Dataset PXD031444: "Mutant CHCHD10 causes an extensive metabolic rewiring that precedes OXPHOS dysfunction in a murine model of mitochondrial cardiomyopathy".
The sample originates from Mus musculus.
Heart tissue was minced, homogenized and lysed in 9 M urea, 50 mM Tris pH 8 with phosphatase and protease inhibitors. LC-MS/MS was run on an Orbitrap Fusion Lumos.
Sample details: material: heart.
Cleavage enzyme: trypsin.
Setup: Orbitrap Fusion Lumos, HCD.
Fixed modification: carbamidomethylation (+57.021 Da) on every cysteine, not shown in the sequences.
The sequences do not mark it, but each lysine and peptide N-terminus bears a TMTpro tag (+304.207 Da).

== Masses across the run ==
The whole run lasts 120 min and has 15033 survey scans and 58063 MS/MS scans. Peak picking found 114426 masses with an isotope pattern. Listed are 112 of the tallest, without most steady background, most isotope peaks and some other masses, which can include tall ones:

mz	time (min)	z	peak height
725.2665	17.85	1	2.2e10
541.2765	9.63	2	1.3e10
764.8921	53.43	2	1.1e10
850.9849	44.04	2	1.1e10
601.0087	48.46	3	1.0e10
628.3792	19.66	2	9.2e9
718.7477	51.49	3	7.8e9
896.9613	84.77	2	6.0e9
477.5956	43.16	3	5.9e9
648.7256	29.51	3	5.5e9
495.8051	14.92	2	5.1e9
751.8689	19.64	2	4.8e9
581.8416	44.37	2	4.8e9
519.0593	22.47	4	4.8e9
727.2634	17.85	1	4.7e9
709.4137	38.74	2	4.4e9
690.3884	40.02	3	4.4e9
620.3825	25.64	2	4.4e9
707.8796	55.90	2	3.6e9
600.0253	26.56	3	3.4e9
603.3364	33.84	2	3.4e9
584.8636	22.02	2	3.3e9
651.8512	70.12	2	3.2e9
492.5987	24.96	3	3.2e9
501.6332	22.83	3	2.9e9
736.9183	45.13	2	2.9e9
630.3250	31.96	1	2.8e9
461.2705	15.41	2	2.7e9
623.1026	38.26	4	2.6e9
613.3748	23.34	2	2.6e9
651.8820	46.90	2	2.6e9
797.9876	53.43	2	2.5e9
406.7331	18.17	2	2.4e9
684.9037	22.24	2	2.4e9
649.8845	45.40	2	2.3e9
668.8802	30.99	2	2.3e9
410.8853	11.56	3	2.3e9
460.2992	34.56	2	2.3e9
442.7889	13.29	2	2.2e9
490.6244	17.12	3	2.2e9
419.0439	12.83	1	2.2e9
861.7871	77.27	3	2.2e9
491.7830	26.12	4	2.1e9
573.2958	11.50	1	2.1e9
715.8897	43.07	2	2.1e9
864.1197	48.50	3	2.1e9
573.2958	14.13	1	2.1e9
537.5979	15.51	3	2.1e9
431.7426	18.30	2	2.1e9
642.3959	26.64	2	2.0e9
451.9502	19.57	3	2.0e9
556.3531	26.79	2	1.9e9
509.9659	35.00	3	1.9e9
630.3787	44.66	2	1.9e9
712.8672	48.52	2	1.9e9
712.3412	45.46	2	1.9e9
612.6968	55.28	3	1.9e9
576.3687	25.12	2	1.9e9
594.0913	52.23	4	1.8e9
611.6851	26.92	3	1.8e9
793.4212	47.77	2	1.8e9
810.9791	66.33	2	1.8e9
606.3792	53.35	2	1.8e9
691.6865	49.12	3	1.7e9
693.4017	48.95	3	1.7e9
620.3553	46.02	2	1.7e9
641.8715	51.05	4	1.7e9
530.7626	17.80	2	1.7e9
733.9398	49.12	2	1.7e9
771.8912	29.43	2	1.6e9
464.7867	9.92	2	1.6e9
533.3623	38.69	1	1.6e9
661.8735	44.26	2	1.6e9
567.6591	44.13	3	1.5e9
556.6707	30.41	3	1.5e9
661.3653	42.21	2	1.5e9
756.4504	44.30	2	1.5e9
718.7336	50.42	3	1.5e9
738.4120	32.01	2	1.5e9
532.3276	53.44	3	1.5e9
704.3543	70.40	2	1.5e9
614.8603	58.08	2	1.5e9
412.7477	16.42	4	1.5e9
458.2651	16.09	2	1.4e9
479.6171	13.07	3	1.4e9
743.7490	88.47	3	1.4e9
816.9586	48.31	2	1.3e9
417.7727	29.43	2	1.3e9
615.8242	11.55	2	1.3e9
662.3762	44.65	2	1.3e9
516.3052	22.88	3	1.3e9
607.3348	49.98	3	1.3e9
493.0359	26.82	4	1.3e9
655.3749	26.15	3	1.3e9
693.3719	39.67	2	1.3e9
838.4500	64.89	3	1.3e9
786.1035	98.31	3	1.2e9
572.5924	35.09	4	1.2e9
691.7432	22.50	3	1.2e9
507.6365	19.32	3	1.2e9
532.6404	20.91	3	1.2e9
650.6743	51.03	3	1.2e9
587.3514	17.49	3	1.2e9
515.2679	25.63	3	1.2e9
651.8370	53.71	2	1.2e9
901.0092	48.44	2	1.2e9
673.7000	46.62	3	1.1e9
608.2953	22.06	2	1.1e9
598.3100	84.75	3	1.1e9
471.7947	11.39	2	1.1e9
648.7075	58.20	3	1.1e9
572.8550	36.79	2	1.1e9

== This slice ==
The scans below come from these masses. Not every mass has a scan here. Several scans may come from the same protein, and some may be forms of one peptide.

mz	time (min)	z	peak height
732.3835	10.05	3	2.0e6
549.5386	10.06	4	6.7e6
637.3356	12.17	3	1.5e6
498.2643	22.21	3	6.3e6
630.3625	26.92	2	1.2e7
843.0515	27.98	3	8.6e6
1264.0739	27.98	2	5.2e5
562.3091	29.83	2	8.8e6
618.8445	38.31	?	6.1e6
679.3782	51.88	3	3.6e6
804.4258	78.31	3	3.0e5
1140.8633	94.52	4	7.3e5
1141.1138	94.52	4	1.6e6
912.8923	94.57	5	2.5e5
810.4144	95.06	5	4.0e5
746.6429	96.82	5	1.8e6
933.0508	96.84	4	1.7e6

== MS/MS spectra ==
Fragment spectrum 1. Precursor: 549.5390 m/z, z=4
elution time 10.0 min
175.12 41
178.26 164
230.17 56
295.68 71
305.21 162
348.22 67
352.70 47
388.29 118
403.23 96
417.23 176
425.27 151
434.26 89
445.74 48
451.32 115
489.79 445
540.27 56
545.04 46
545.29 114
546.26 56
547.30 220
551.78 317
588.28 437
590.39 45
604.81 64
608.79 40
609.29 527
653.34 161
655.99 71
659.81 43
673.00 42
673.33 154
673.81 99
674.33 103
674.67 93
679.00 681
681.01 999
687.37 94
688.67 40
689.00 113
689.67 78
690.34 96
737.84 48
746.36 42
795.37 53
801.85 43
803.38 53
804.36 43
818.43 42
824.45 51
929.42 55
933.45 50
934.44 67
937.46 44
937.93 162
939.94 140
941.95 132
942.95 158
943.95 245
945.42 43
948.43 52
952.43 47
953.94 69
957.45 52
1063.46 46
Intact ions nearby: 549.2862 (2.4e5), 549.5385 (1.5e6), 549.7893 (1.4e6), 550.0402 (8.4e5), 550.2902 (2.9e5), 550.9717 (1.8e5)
Ranked matches:
- ERNEGPDDEQNRK 0.99
Source protein: Palmdelphin (Palmd, Q9JHU2)
Explained peaks:
295.68,b2(2+)
305.21,whole tag
352.70,b3(2+)
417.23,b4(2+)
425.27,y4(2+)
434.26,b1
445.74,b5(2+)
451.32,y1
489.79,y5(2+)
545.04,prec-H2O(4+)
545.29,prec-NH3(4+)
547.30,y6(2+)
551.78,b7(2+)
590.39,y2-NH3
604.81,y7(2+)
609.29,b8(2+)
653.34,y8(2+)
673.33,y9-NH3(2+)
673.81,b9(2+)
687.37,b3-NH3
737.84,b10(2+)

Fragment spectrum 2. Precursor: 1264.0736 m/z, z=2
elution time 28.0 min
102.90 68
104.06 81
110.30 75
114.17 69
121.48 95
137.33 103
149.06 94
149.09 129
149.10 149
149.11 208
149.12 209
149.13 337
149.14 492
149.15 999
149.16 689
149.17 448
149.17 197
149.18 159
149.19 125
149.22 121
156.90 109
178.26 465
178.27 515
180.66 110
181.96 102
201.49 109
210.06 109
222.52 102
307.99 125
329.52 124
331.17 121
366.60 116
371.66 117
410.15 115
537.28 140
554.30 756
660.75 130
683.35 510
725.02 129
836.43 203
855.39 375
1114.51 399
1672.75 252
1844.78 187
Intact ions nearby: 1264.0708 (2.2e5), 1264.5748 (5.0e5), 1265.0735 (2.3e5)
Ranked matches:
- MREDYDSVEQDGDEPGPQR 0.90
Source protein: RNA-binding protein 8A (Rbm8a, Q9CWZ3)
Explained peaks:
537.28,y5-NH3
554.30,y5
683.35,y6
836.43,b4
855.39,y8
1114.51,b6
1672.75,b11
1844.78,b13

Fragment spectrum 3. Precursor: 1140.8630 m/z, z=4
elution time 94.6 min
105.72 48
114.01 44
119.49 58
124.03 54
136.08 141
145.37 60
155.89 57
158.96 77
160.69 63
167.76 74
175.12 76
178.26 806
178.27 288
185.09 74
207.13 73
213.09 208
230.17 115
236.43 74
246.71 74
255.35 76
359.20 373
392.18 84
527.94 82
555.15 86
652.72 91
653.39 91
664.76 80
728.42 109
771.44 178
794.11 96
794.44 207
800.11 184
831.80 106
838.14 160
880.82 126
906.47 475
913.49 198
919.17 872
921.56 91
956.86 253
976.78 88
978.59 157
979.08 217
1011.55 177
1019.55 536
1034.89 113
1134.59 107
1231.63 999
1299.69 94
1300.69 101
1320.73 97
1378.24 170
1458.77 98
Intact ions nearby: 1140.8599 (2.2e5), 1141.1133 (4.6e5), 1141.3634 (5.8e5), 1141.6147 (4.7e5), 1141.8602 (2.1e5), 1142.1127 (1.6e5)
Ranked matches:
- SVKVEKEENPEESIEDIYANIPDLPSSYIPSR 0.90
Source protein: Palmdelphin (Palmd, Q9JHU2)
Explained peaks:
136.08,Imm-Y
175.12,y1
185.09,PS internal
213.09,PD internal
359.20,y3
652.72,b9(3+)
800.11,b13(3+)
880.82,b15(3+)
906.47,y8
919.17,b16(3+)
921.56,b8(2+)
956.86,b17(3+)
978.59,b9(2+)
979.08,b9(2+)+i
1019.55,y9
1034.89,b19(3+)
1134.59,y10
1231.63,y11
1320.73,b15(2+)
1378.24,b16(2+)
1458.77,y13

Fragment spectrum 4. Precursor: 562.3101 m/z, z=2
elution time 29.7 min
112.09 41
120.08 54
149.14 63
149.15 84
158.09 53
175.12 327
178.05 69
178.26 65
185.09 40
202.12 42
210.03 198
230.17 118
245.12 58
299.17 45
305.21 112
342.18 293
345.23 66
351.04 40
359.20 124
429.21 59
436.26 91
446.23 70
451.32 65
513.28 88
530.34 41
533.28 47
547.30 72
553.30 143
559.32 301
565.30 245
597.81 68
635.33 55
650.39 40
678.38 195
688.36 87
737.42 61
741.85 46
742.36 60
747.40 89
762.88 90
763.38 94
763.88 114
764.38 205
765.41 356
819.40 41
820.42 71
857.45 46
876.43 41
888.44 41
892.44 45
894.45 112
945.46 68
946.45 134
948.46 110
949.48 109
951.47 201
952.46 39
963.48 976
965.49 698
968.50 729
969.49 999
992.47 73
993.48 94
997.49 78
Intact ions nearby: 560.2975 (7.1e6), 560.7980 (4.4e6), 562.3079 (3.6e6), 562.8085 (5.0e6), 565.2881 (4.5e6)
Ranked matches:
- MELSPSR 0.99
Source protein: Palmdelphin (Palmd, Q9JHU2)
Explained peaks:
112.09,Imm-R-NH3
158.09,y1-NH3
175.12,y1
245.12,y2-NH3
305.21,whole tag
342.18,y3-NH3
359.20,y3
429.21,y4-NH3
436.26,b1
446.23,y4
553.30,prec-H2O(2+)
559.32,y5
565.30,b2
650.39,a3
678.38,b3
688.36,y6
737.42,a4
747.40,b4-H2O
765.41,b4

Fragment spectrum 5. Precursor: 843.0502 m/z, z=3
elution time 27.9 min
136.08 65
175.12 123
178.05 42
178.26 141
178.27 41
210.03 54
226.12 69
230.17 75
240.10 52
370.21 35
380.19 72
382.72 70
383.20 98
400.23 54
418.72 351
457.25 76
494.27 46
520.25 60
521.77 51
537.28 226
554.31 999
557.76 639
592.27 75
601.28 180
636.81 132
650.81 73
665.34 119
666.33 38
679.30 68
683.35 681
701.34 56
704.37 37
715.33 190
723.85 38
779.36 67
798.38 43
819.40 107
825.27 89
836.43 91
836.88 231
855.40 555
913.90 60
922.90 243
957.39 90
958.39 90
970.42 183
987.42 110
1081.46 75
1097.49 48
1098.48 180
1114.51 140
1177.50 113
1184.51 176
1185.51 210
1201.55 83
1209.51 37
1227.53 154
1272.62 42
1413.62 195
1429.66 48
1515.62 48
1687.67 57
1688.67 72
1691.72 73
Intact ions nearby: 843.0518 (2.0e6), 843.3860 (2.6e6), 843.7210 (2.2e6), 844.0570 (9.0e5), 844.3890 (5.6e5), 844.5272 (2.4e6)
The same neutral mass as scan 2, at another charge and at about the same time. The peaks in common include scan 2's b4, b6, y5, y6 and y8.
Ranked matches:
- MREDYDSVEQDGDEPGPQR 0.99
Source protein: RNA-binding protein 8A (Rbm8a, Q9CWZ3)
Explained peaks:
136.08,Imm-Y
175.12,y1
226.12,PQ internal
380.19,PGPQ internal
383.20,y3-NH3
400.23,y3
418.72,b4(2+)
457.25,y4
537.28,y5-NH3
554.31,y5
557.76,b6(2+)
592.27,b7-H2O(2+)
601.28,b7(2+)
650.81,b8(2+)
665.34,y6-H2O
683.35,y6
704.37,b3-NH3
715.33,b9(2+)
779.36,b10(2+)
798.38,y7
819.40,b4-NH3
836.43,b4
836.88,b11(2+)
855.40,y8
913.90,b13-H2O(2+)
922.90,b13(2+)
970.42,y9
987.42,b14(2+)
1081.46,y10-NH3
1097.49,b6-NH3
1098.48,y10
1114.51,b6
1201.55,b7
1209.51,y11-H2O
1227.53,y11
1413.62,y13
1429.66,b9
1691.72,y15

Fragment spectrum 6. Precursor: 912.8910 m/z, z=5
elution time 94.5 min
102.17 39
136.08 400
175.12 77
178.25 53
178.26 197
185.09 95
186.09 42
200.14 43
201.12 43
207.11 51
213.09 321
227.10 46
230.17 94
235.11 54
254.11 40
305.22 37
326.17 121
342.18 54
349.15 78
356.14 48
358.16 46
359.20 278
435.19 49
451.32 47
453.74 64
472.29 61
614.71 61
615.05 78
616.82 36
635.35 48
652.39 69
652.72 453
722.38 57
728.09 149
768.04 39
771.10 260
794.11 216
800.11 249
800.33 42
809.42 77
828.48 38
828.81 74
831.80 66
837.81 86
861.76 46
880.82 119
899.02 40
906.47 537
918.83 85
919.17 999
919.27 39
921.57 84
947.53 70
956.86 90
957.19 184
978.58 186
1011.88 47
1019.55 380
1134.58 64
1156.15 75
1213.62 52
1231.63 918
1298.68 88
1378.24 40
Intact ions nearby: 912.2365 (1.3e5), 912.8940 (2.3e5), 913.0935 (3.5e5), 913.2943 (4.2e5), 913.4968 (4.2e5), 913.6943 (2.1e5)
The same neutral mass as scan 3, at another charge and at about the same time. The peaks in common include that scan's b16(3+), b17(3+), y1, y3, y8, y9, y10 and y11.
Ranked matches:
- SVKVEKEENPEESIEDIYANIPDLPSSYIPSR 0.99
Source protein: Palmdelphin (Palmd, Q9JHU2)
Explained peaks:
136.08,Imm-Y
175.12,y1
185.09,PS internal
186.09,AN internal
201.12,SI internal
207.11,YA-CO internal
213.09,PD internal
227.10,PE internal
235.11,YA internal
305.22,whole tag
326.17,IPD internal
342.18,y3-NH3
349.15,YAN internal
356.14,PEE internal
358.16,IED internal
359.20,y3
435.19,PSSY internal
453.74,y8(2+)
472.29,y4
614.71,b8(3+)
615.05,b8(3+)+i
635.35,y5
652.72,b9(3+)
722.38,y6
728.09,b11(3+)
771.10,b12(3+)
800.11,b13(3+)
809.42,y7
837.81,b14(3+)
880.82,b15(3+)
906.47,y8
919.17,b16(3+)
921.57,b8(2+)
956.86,b17(3+)
957.19,b17(3+)+i
978.58,b9(2+)
1019.55,y9
1134.58,y10
1156.15,b12(2+)
1213.62,y11-H2O
1231.63,y11
1378.24,b16(2+)

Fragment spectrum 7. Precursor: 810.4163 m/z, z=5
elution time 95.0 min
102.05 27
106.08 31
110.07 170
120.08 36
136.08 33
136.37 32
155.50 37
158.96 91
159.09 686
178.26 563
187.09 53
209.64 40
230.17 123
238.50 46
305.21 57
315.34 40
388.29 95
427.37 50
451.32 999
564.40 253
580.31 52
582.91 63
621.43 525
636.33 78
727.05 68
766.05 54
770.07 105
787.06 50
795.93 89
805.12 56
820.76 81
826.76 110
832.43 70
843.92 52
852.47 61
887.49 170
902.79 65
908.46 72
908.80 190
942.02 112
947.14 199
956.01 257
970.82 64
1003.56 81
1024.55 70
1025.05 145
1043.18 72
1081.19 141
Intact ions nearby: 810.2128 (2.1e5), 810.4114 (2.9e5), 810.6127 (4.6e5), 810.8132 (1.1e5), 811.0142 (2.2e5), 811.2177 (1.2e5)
Ranked matches:
- NLSQILSDREEIAHHMQSTLDDATDDWGIK via the M+1 peak 0.90
Source protein: Stomatin (Stom, P54116)
Explained peaks:
102.05,Imm-E
110.07,Imm-H
159.09,Imm-W
305.21,whole tag
451.32,y1
564.40,y2
621.43,y3
727.05,b16(3+)
832.43,b19(3+)
887.49,b13(2+)
908.46,b21(3+)
908.80,b21(3+)+i
956.01,b14(2+)
1024.55,b15(2+)
1025.05,b15(2+)+i

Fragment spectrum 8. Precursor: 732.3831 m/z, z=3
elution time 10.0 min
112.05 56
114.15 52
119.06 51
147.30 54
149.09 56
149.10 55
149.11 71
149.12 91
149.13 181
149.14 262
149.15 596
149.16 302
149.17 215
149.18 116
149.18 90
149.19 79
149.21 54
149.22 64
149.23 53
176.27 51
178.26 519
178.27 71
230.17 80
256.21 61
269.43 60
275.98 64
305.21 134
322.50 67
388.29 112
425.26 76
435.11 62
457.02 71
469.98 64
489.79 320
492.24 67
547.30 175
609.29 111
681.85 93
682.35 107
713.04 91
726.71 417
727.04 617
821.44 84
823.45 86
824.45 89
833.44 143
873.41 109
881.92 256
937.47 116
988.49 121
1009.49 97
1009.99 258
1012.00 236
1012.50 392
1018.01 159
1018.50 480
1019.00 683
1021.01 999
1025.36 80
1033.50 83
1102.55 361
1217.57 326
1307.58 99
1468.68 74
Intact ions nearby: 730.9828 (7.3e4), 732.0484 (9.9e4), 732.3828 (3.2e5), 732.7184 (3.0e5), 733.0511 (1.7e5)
The same neutral mass as scan 1, in a different charge state and at about the same time. The peaks in common include scan 1's b8(2+), y4(2+), y5(2+) and y6(2+).
Ranked matches:
- ERNEGPDDEQNRK 0.90
Source protein: Palmdelphin (Palmd, Q9JHU2)
Explained peaks:
305.21,whole tag
425.26,y4(2+)
489.79,y5(2+)
547.30,y6(2+)
609.29,b8(2+)
681.85,y9(2+)
682.35,y9(2+)+i
726.71,prec-NH3(3+)
727.04,prec-NH3(3+)+i
833.44,b4
1102.55,b7
1217.57,b8

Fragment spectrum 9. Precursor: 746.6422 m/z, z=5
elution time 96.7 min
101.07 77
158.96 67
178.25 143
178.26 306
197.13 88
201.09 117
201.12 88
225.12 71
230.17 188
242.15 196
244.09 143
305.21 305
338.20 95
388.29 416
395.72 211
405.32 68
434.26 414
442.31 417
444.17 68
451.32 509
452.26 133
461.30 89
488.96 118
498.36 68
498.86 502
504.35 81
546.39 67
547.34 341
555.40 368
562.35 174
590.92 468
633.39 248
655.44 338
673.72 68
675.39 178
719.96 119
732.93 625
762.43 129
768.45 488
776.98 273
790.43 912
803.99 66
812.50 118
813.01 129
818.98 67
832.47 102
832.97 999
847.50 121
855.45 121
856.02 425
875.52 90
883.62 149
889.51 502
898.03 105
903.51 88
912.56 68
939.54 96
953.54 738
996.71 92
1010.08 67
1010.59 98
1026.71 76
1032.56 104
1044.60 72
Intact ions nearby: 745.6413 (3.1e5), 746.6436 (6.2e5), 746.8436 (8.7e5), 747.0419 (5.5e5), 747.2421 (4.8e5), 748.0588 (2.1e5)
Ranked matches:
- EIQDLEKAELQISANEEAILKK 0.99
Source protein: Palmdelphin (Palmd, Q9JHU2)
Explained peaks:
101.07,Imm-Q
201.09,AE internal
201.12,IS internal
242.15,IQ internal
244.09,QD internal
305.21,whole tag
434.26,b1
442.31,y2(2+)
444.17,ANEE internal
451.32,y1
498.86,y3(2+)
504.35,KA internal
546.39,LK internal
547.34,b2
555.40,y4(2+)
562.35,EK internal
590.92,y5(2+)
633.39,EKA internal
655.44,y6(2+)
675.39,b3
719.96,y7(2+)
732.93,b7(2+)
762.43,a4
768.45,b8(2+)
776.98,y8(2+)
790.43,b4
803.99,y9-NH3(2+)
812.50,y9(2+)
813.01,y9(2+)+i
832.97,b9(2+)
847.50,y10-NH3(2+)
856.02,y10(2+)
875.52,a5
883.62,y2
889.51,b10(2+)
903.51,b5
912.56,y11(2+)
953.54,b11(2+)
996.71,y3
1010.08,b12(2+)
1010.59,b12(2+)+i
1032.56,b6
1044.60,b13-H2O(2+)

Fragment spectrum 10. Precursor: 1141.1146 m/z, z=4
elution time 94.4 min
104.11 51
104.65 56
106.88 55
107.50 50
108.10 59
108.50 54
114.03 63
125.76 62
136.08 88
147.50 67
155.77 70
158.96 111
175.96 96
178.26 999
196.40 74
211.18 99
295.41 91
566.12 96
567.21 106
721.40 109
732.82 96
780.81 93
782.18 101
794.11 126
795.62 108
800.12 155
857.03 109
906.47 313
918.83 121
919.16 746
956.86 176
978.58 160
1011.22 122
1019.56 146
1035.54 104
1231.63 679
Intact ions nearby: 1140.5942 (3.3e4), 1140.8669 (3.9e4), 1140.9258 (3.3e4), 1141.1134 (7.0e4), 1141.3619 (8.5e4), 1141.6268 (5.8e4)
Ranked matches:
- SVKVEKEENPEESIEDIYANIPDLPSSYIPSR via the M+1 peak 0.85
- anything else 0.15
Source protein: Palmdelphin (Palmd, Q9JHU2)
Explained peaks:
136.08,Imm-Y
800.12,b13(3+)
857.03,b7(2+)
906.47,y8
919.16,b16(3+)
956.86,b17(3+)
978.58,b9(2+)
1011.22,b18(3+)
1019.56,y9
1231.63,y11

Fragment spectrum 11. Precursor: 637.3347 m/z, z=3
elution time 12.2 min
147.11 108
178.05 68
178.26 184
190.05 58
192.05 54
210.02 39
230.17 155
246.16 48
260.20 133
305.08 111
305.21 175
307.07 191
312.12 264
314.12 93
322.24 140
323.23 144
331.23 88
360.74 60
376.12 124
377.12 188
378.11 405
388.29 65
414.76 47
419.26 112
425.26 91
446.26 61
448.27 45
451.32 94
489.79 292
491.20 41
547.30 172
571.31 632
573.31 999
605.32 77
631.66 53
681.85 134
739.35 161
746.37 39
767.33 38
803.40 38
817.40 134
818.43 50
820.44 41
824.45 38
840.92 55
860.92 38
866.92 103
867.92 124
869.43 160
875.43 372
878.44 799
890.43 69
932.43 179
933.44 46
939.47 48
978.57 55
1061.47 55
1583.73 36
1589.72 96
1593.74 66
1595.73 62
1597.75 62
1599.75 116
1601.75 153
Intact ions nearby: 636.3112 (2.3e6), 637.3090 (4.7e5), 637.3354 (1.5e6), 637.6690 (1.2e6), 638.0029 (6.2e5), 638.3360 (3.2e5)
Against scan 1, this peptide measures about 285.14 Da lighter. The peaks in common include that scan's y1, y4(2+), y5(2+) and y6(2+).
Ranked matches:
- NEGPDDEQNRK 0.99
Source protein: Palmdelphin (Palmd, Q9JHU2)
Explained peaks:
305.21,whole tag
419.26,b1
425.26,y4(2+)
451.32,y1
489.79,y5(2+)
547.30,y6(2+)
605.32,b3
631.66,prec-NH3(3+)
681.85,y9(2+)
746.37,y10(2+)
817.40,b5
932.43,b6
978.57,y5
1061.47,b7

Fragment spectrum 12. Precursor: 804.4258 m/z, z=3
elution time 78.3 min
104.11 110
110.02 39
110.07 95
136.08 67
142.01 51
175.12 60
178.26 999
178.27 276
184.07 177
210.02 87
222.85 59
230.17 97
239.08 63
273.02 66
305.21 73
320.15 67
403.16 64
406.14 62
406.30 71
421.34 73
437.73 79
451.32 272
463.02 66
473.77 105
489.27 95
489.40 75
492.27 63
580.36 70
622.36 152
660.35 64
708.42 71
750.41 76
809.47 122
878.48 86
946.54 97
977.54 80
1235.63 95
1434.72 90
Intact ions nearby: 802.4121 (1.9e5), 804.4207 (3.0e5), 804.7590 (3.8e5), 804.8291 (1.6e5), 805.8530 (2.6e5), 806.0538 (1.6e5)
Ranked matches:
- SMVQQVEEMVHTQQ[Deamidated]K 0.95
- SMVQQVEEMVHTQ[Deamidated]QK 0.05
These differ only in where the modification sits.
Source protein: Palmdelphin (Palmd, Q9JHU2)
Explained peaks, taking the likeliest candidate:
110.07,Imm-H
305.21,whole tag
451.32,y1
473.77,y5(2+)
580.36,y2
622.36,b3
708.42,y3
750.41,b4
809.47,y4
878.48,b5
946.54,y5
977.54,b6
1235.63,b8
1434.72,y9

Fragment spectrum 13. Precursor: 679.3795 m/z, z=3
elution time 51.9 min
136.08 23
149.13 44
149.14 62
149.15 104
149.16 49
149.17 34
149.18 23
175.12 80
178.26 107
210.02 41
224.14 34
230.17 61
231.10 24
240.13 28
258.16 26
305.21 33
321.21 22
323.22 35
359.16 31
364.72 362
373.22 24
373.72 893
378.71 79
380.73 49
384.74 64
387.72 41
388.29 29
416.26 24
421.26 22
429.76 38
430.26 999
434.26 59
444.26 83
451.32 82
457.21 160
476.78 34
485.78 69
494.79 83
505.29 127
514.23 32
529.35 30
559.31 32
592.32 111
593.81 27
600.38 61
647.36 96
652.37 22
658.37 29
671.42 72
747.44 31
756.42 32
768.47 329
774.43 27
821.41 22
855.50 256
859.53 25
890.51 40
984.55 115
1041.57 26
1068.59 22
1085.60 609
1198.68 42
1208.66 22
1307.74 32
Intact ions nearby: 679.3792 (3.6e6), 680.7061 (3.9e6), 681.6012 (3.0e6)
Ranked matches:
- EASM[Oxidation]VITESPAALQLR 0.90
Source protein: Stomatin (Stom, P54116)
Explained peaks:
175.12,y1
240.13,PAA internal
305.21,whole tag
384.74,y7(2+)
416.26,y3
434.26,b1
505.29,b2
529.35,y4
592.32,b3
600.38,y5
671.42,y6
768.47,y7
774.43,b5-CH4SO
855.50,y8
984.55,y9
1085.60,y10
1198.68,y11

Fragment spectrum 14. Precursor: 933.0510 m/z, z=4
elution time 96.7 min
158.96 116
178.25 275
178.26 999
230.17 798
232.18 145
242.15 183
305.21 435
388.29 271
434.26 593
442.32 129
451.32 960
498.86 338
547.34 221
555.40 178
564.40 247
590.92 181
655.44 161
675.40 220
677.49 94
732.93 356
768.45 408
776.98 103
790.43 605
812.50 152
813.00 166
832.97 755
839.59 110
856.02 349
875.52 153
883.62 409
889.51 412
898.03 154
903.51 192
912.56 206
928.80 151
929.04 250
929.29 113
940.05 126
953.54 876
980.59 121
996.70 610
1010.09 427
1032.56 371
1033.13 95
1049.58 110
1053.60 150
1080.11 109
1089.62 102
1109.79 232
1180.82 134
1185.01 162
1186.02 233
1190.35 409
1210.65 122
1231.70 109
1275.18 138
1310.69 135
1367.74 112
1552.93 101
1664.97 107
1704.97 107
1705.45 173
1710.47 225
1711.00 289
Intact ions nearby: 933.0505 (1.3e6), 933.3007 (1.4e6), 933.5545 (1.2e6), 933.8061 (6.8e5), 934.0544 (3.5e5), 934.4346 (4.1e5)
Same neutral mass as scan 9, in a different charge state and at about the same time. The peaks in common include scan 9's y3(2+), y4(2+), y5(2+), y6(2+), y8(2+), y9(2+), y10(2+) and y11(2+).
Ranked matches:
- EIQDLEKAELQISANEEAILKK 0.99
Source protein: Palmdelphin (Palmd, Q9JHU2)
Explained peaks:
242.15,IQ internal
305.21,whole tag
434.26,b1
442.32,y2(2+)
451.32,y1
498.86,y3(2+)
547.34,b2
555.40,y4(2+)
590.92,y5(2+)
655.44,y6(2+)
675.40,b3
732.93,b7(2+)
768.45,b8(2+)
776.98,y8(2+)
790.43,b4
812.50,y9(2+)
813.00,y9(2+)+i
832.97,b9(2+)
856.02,y10(2+)
875.52,a5
883.62,y2
889.51,b10(2+)
903.51,b5
912.56,y11(2+)
928.80,prec-NH3(4+)
929.04,prec-NH3(4+)+i
929.29,prec-NH3(4+)+2i
953.54,b11(2+)
980.59,y18(3+)
996.70,y3
1010.09,b12(2+)
1032.56,b6
1033.13,y13(2+)
1053.60,b13(2+)
1080.11,b14-H2O(2+)
1109.79,y4
1180.82,y5
1210.65,b16(2+)
1275.18,b17(2+)
1310.69,b18(2+)
1711.00,y10

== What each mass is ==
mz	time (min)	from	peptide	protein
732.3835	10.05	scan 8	ERNEGPDDEQNRK	Palmd
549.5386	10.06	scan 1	ERNEGPDDEQNRK	Palmd
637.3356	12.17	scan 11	NEGPDDEQNRK	Palmd
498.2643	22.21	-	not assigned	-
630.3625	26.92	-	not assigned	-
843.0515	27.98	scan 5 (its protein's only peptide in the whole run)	MREDYDSVEQDGDEPGPQR	Rbm8a (rests on one peptide)
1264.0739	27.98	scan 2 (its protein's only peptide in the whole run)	MREDYDSVEQDGDEPGPQR	Rbm8a (rests on one peptide)
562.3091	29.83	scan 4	MELSPSR	Palmd
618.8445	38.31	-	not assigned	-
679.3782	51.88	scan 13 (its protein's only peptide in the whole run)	EASM[Oxidation]VITESPAALQLR	Stom (rests on one peptide)
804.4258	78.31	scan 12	SMVQQVEEMVHTQQ[Deamidated]K (site uncertain)	Palmd
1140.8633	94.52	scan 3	SVKVEKEENPEESIEDIYANIPDLPSSYIPSR	Palmd
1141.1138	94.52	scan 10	SVKVEKEENPEESIEDIYANIPDLPSSYIPSR via the M+1 peak	Palmd
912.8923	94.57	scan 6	SVKVEKEENPEESIEDIYANIPDLPSSYIPSR	Palmd
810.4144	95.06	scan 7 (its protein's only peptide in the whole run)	NLSQILSDREEIAHHMQSTLDDATDDWGIK via the M+1 peak	Stom (rests on one peptide)
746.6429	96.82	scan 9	EIQDLEKAELQISANEEAILKK	Palmd
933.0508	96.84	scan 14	EIQDLEKAELQISANEEAILKK	Palmd

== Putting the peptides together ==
- Scans 1, 3, 4, 6, 8, 9, 10, 11, 12 and 14: 6 peptides of Palmdelphin (Palmd, Q9JHU2). These scans cover residues 88-109, 123-154, 158-170, 331-345 and 367-373 of its 551 residues.
- Scans 7 and 13: 2 peptides of Stomatin (Stom, P54116). These scans cover residues 159-188 and 236-251 of its 284 residues.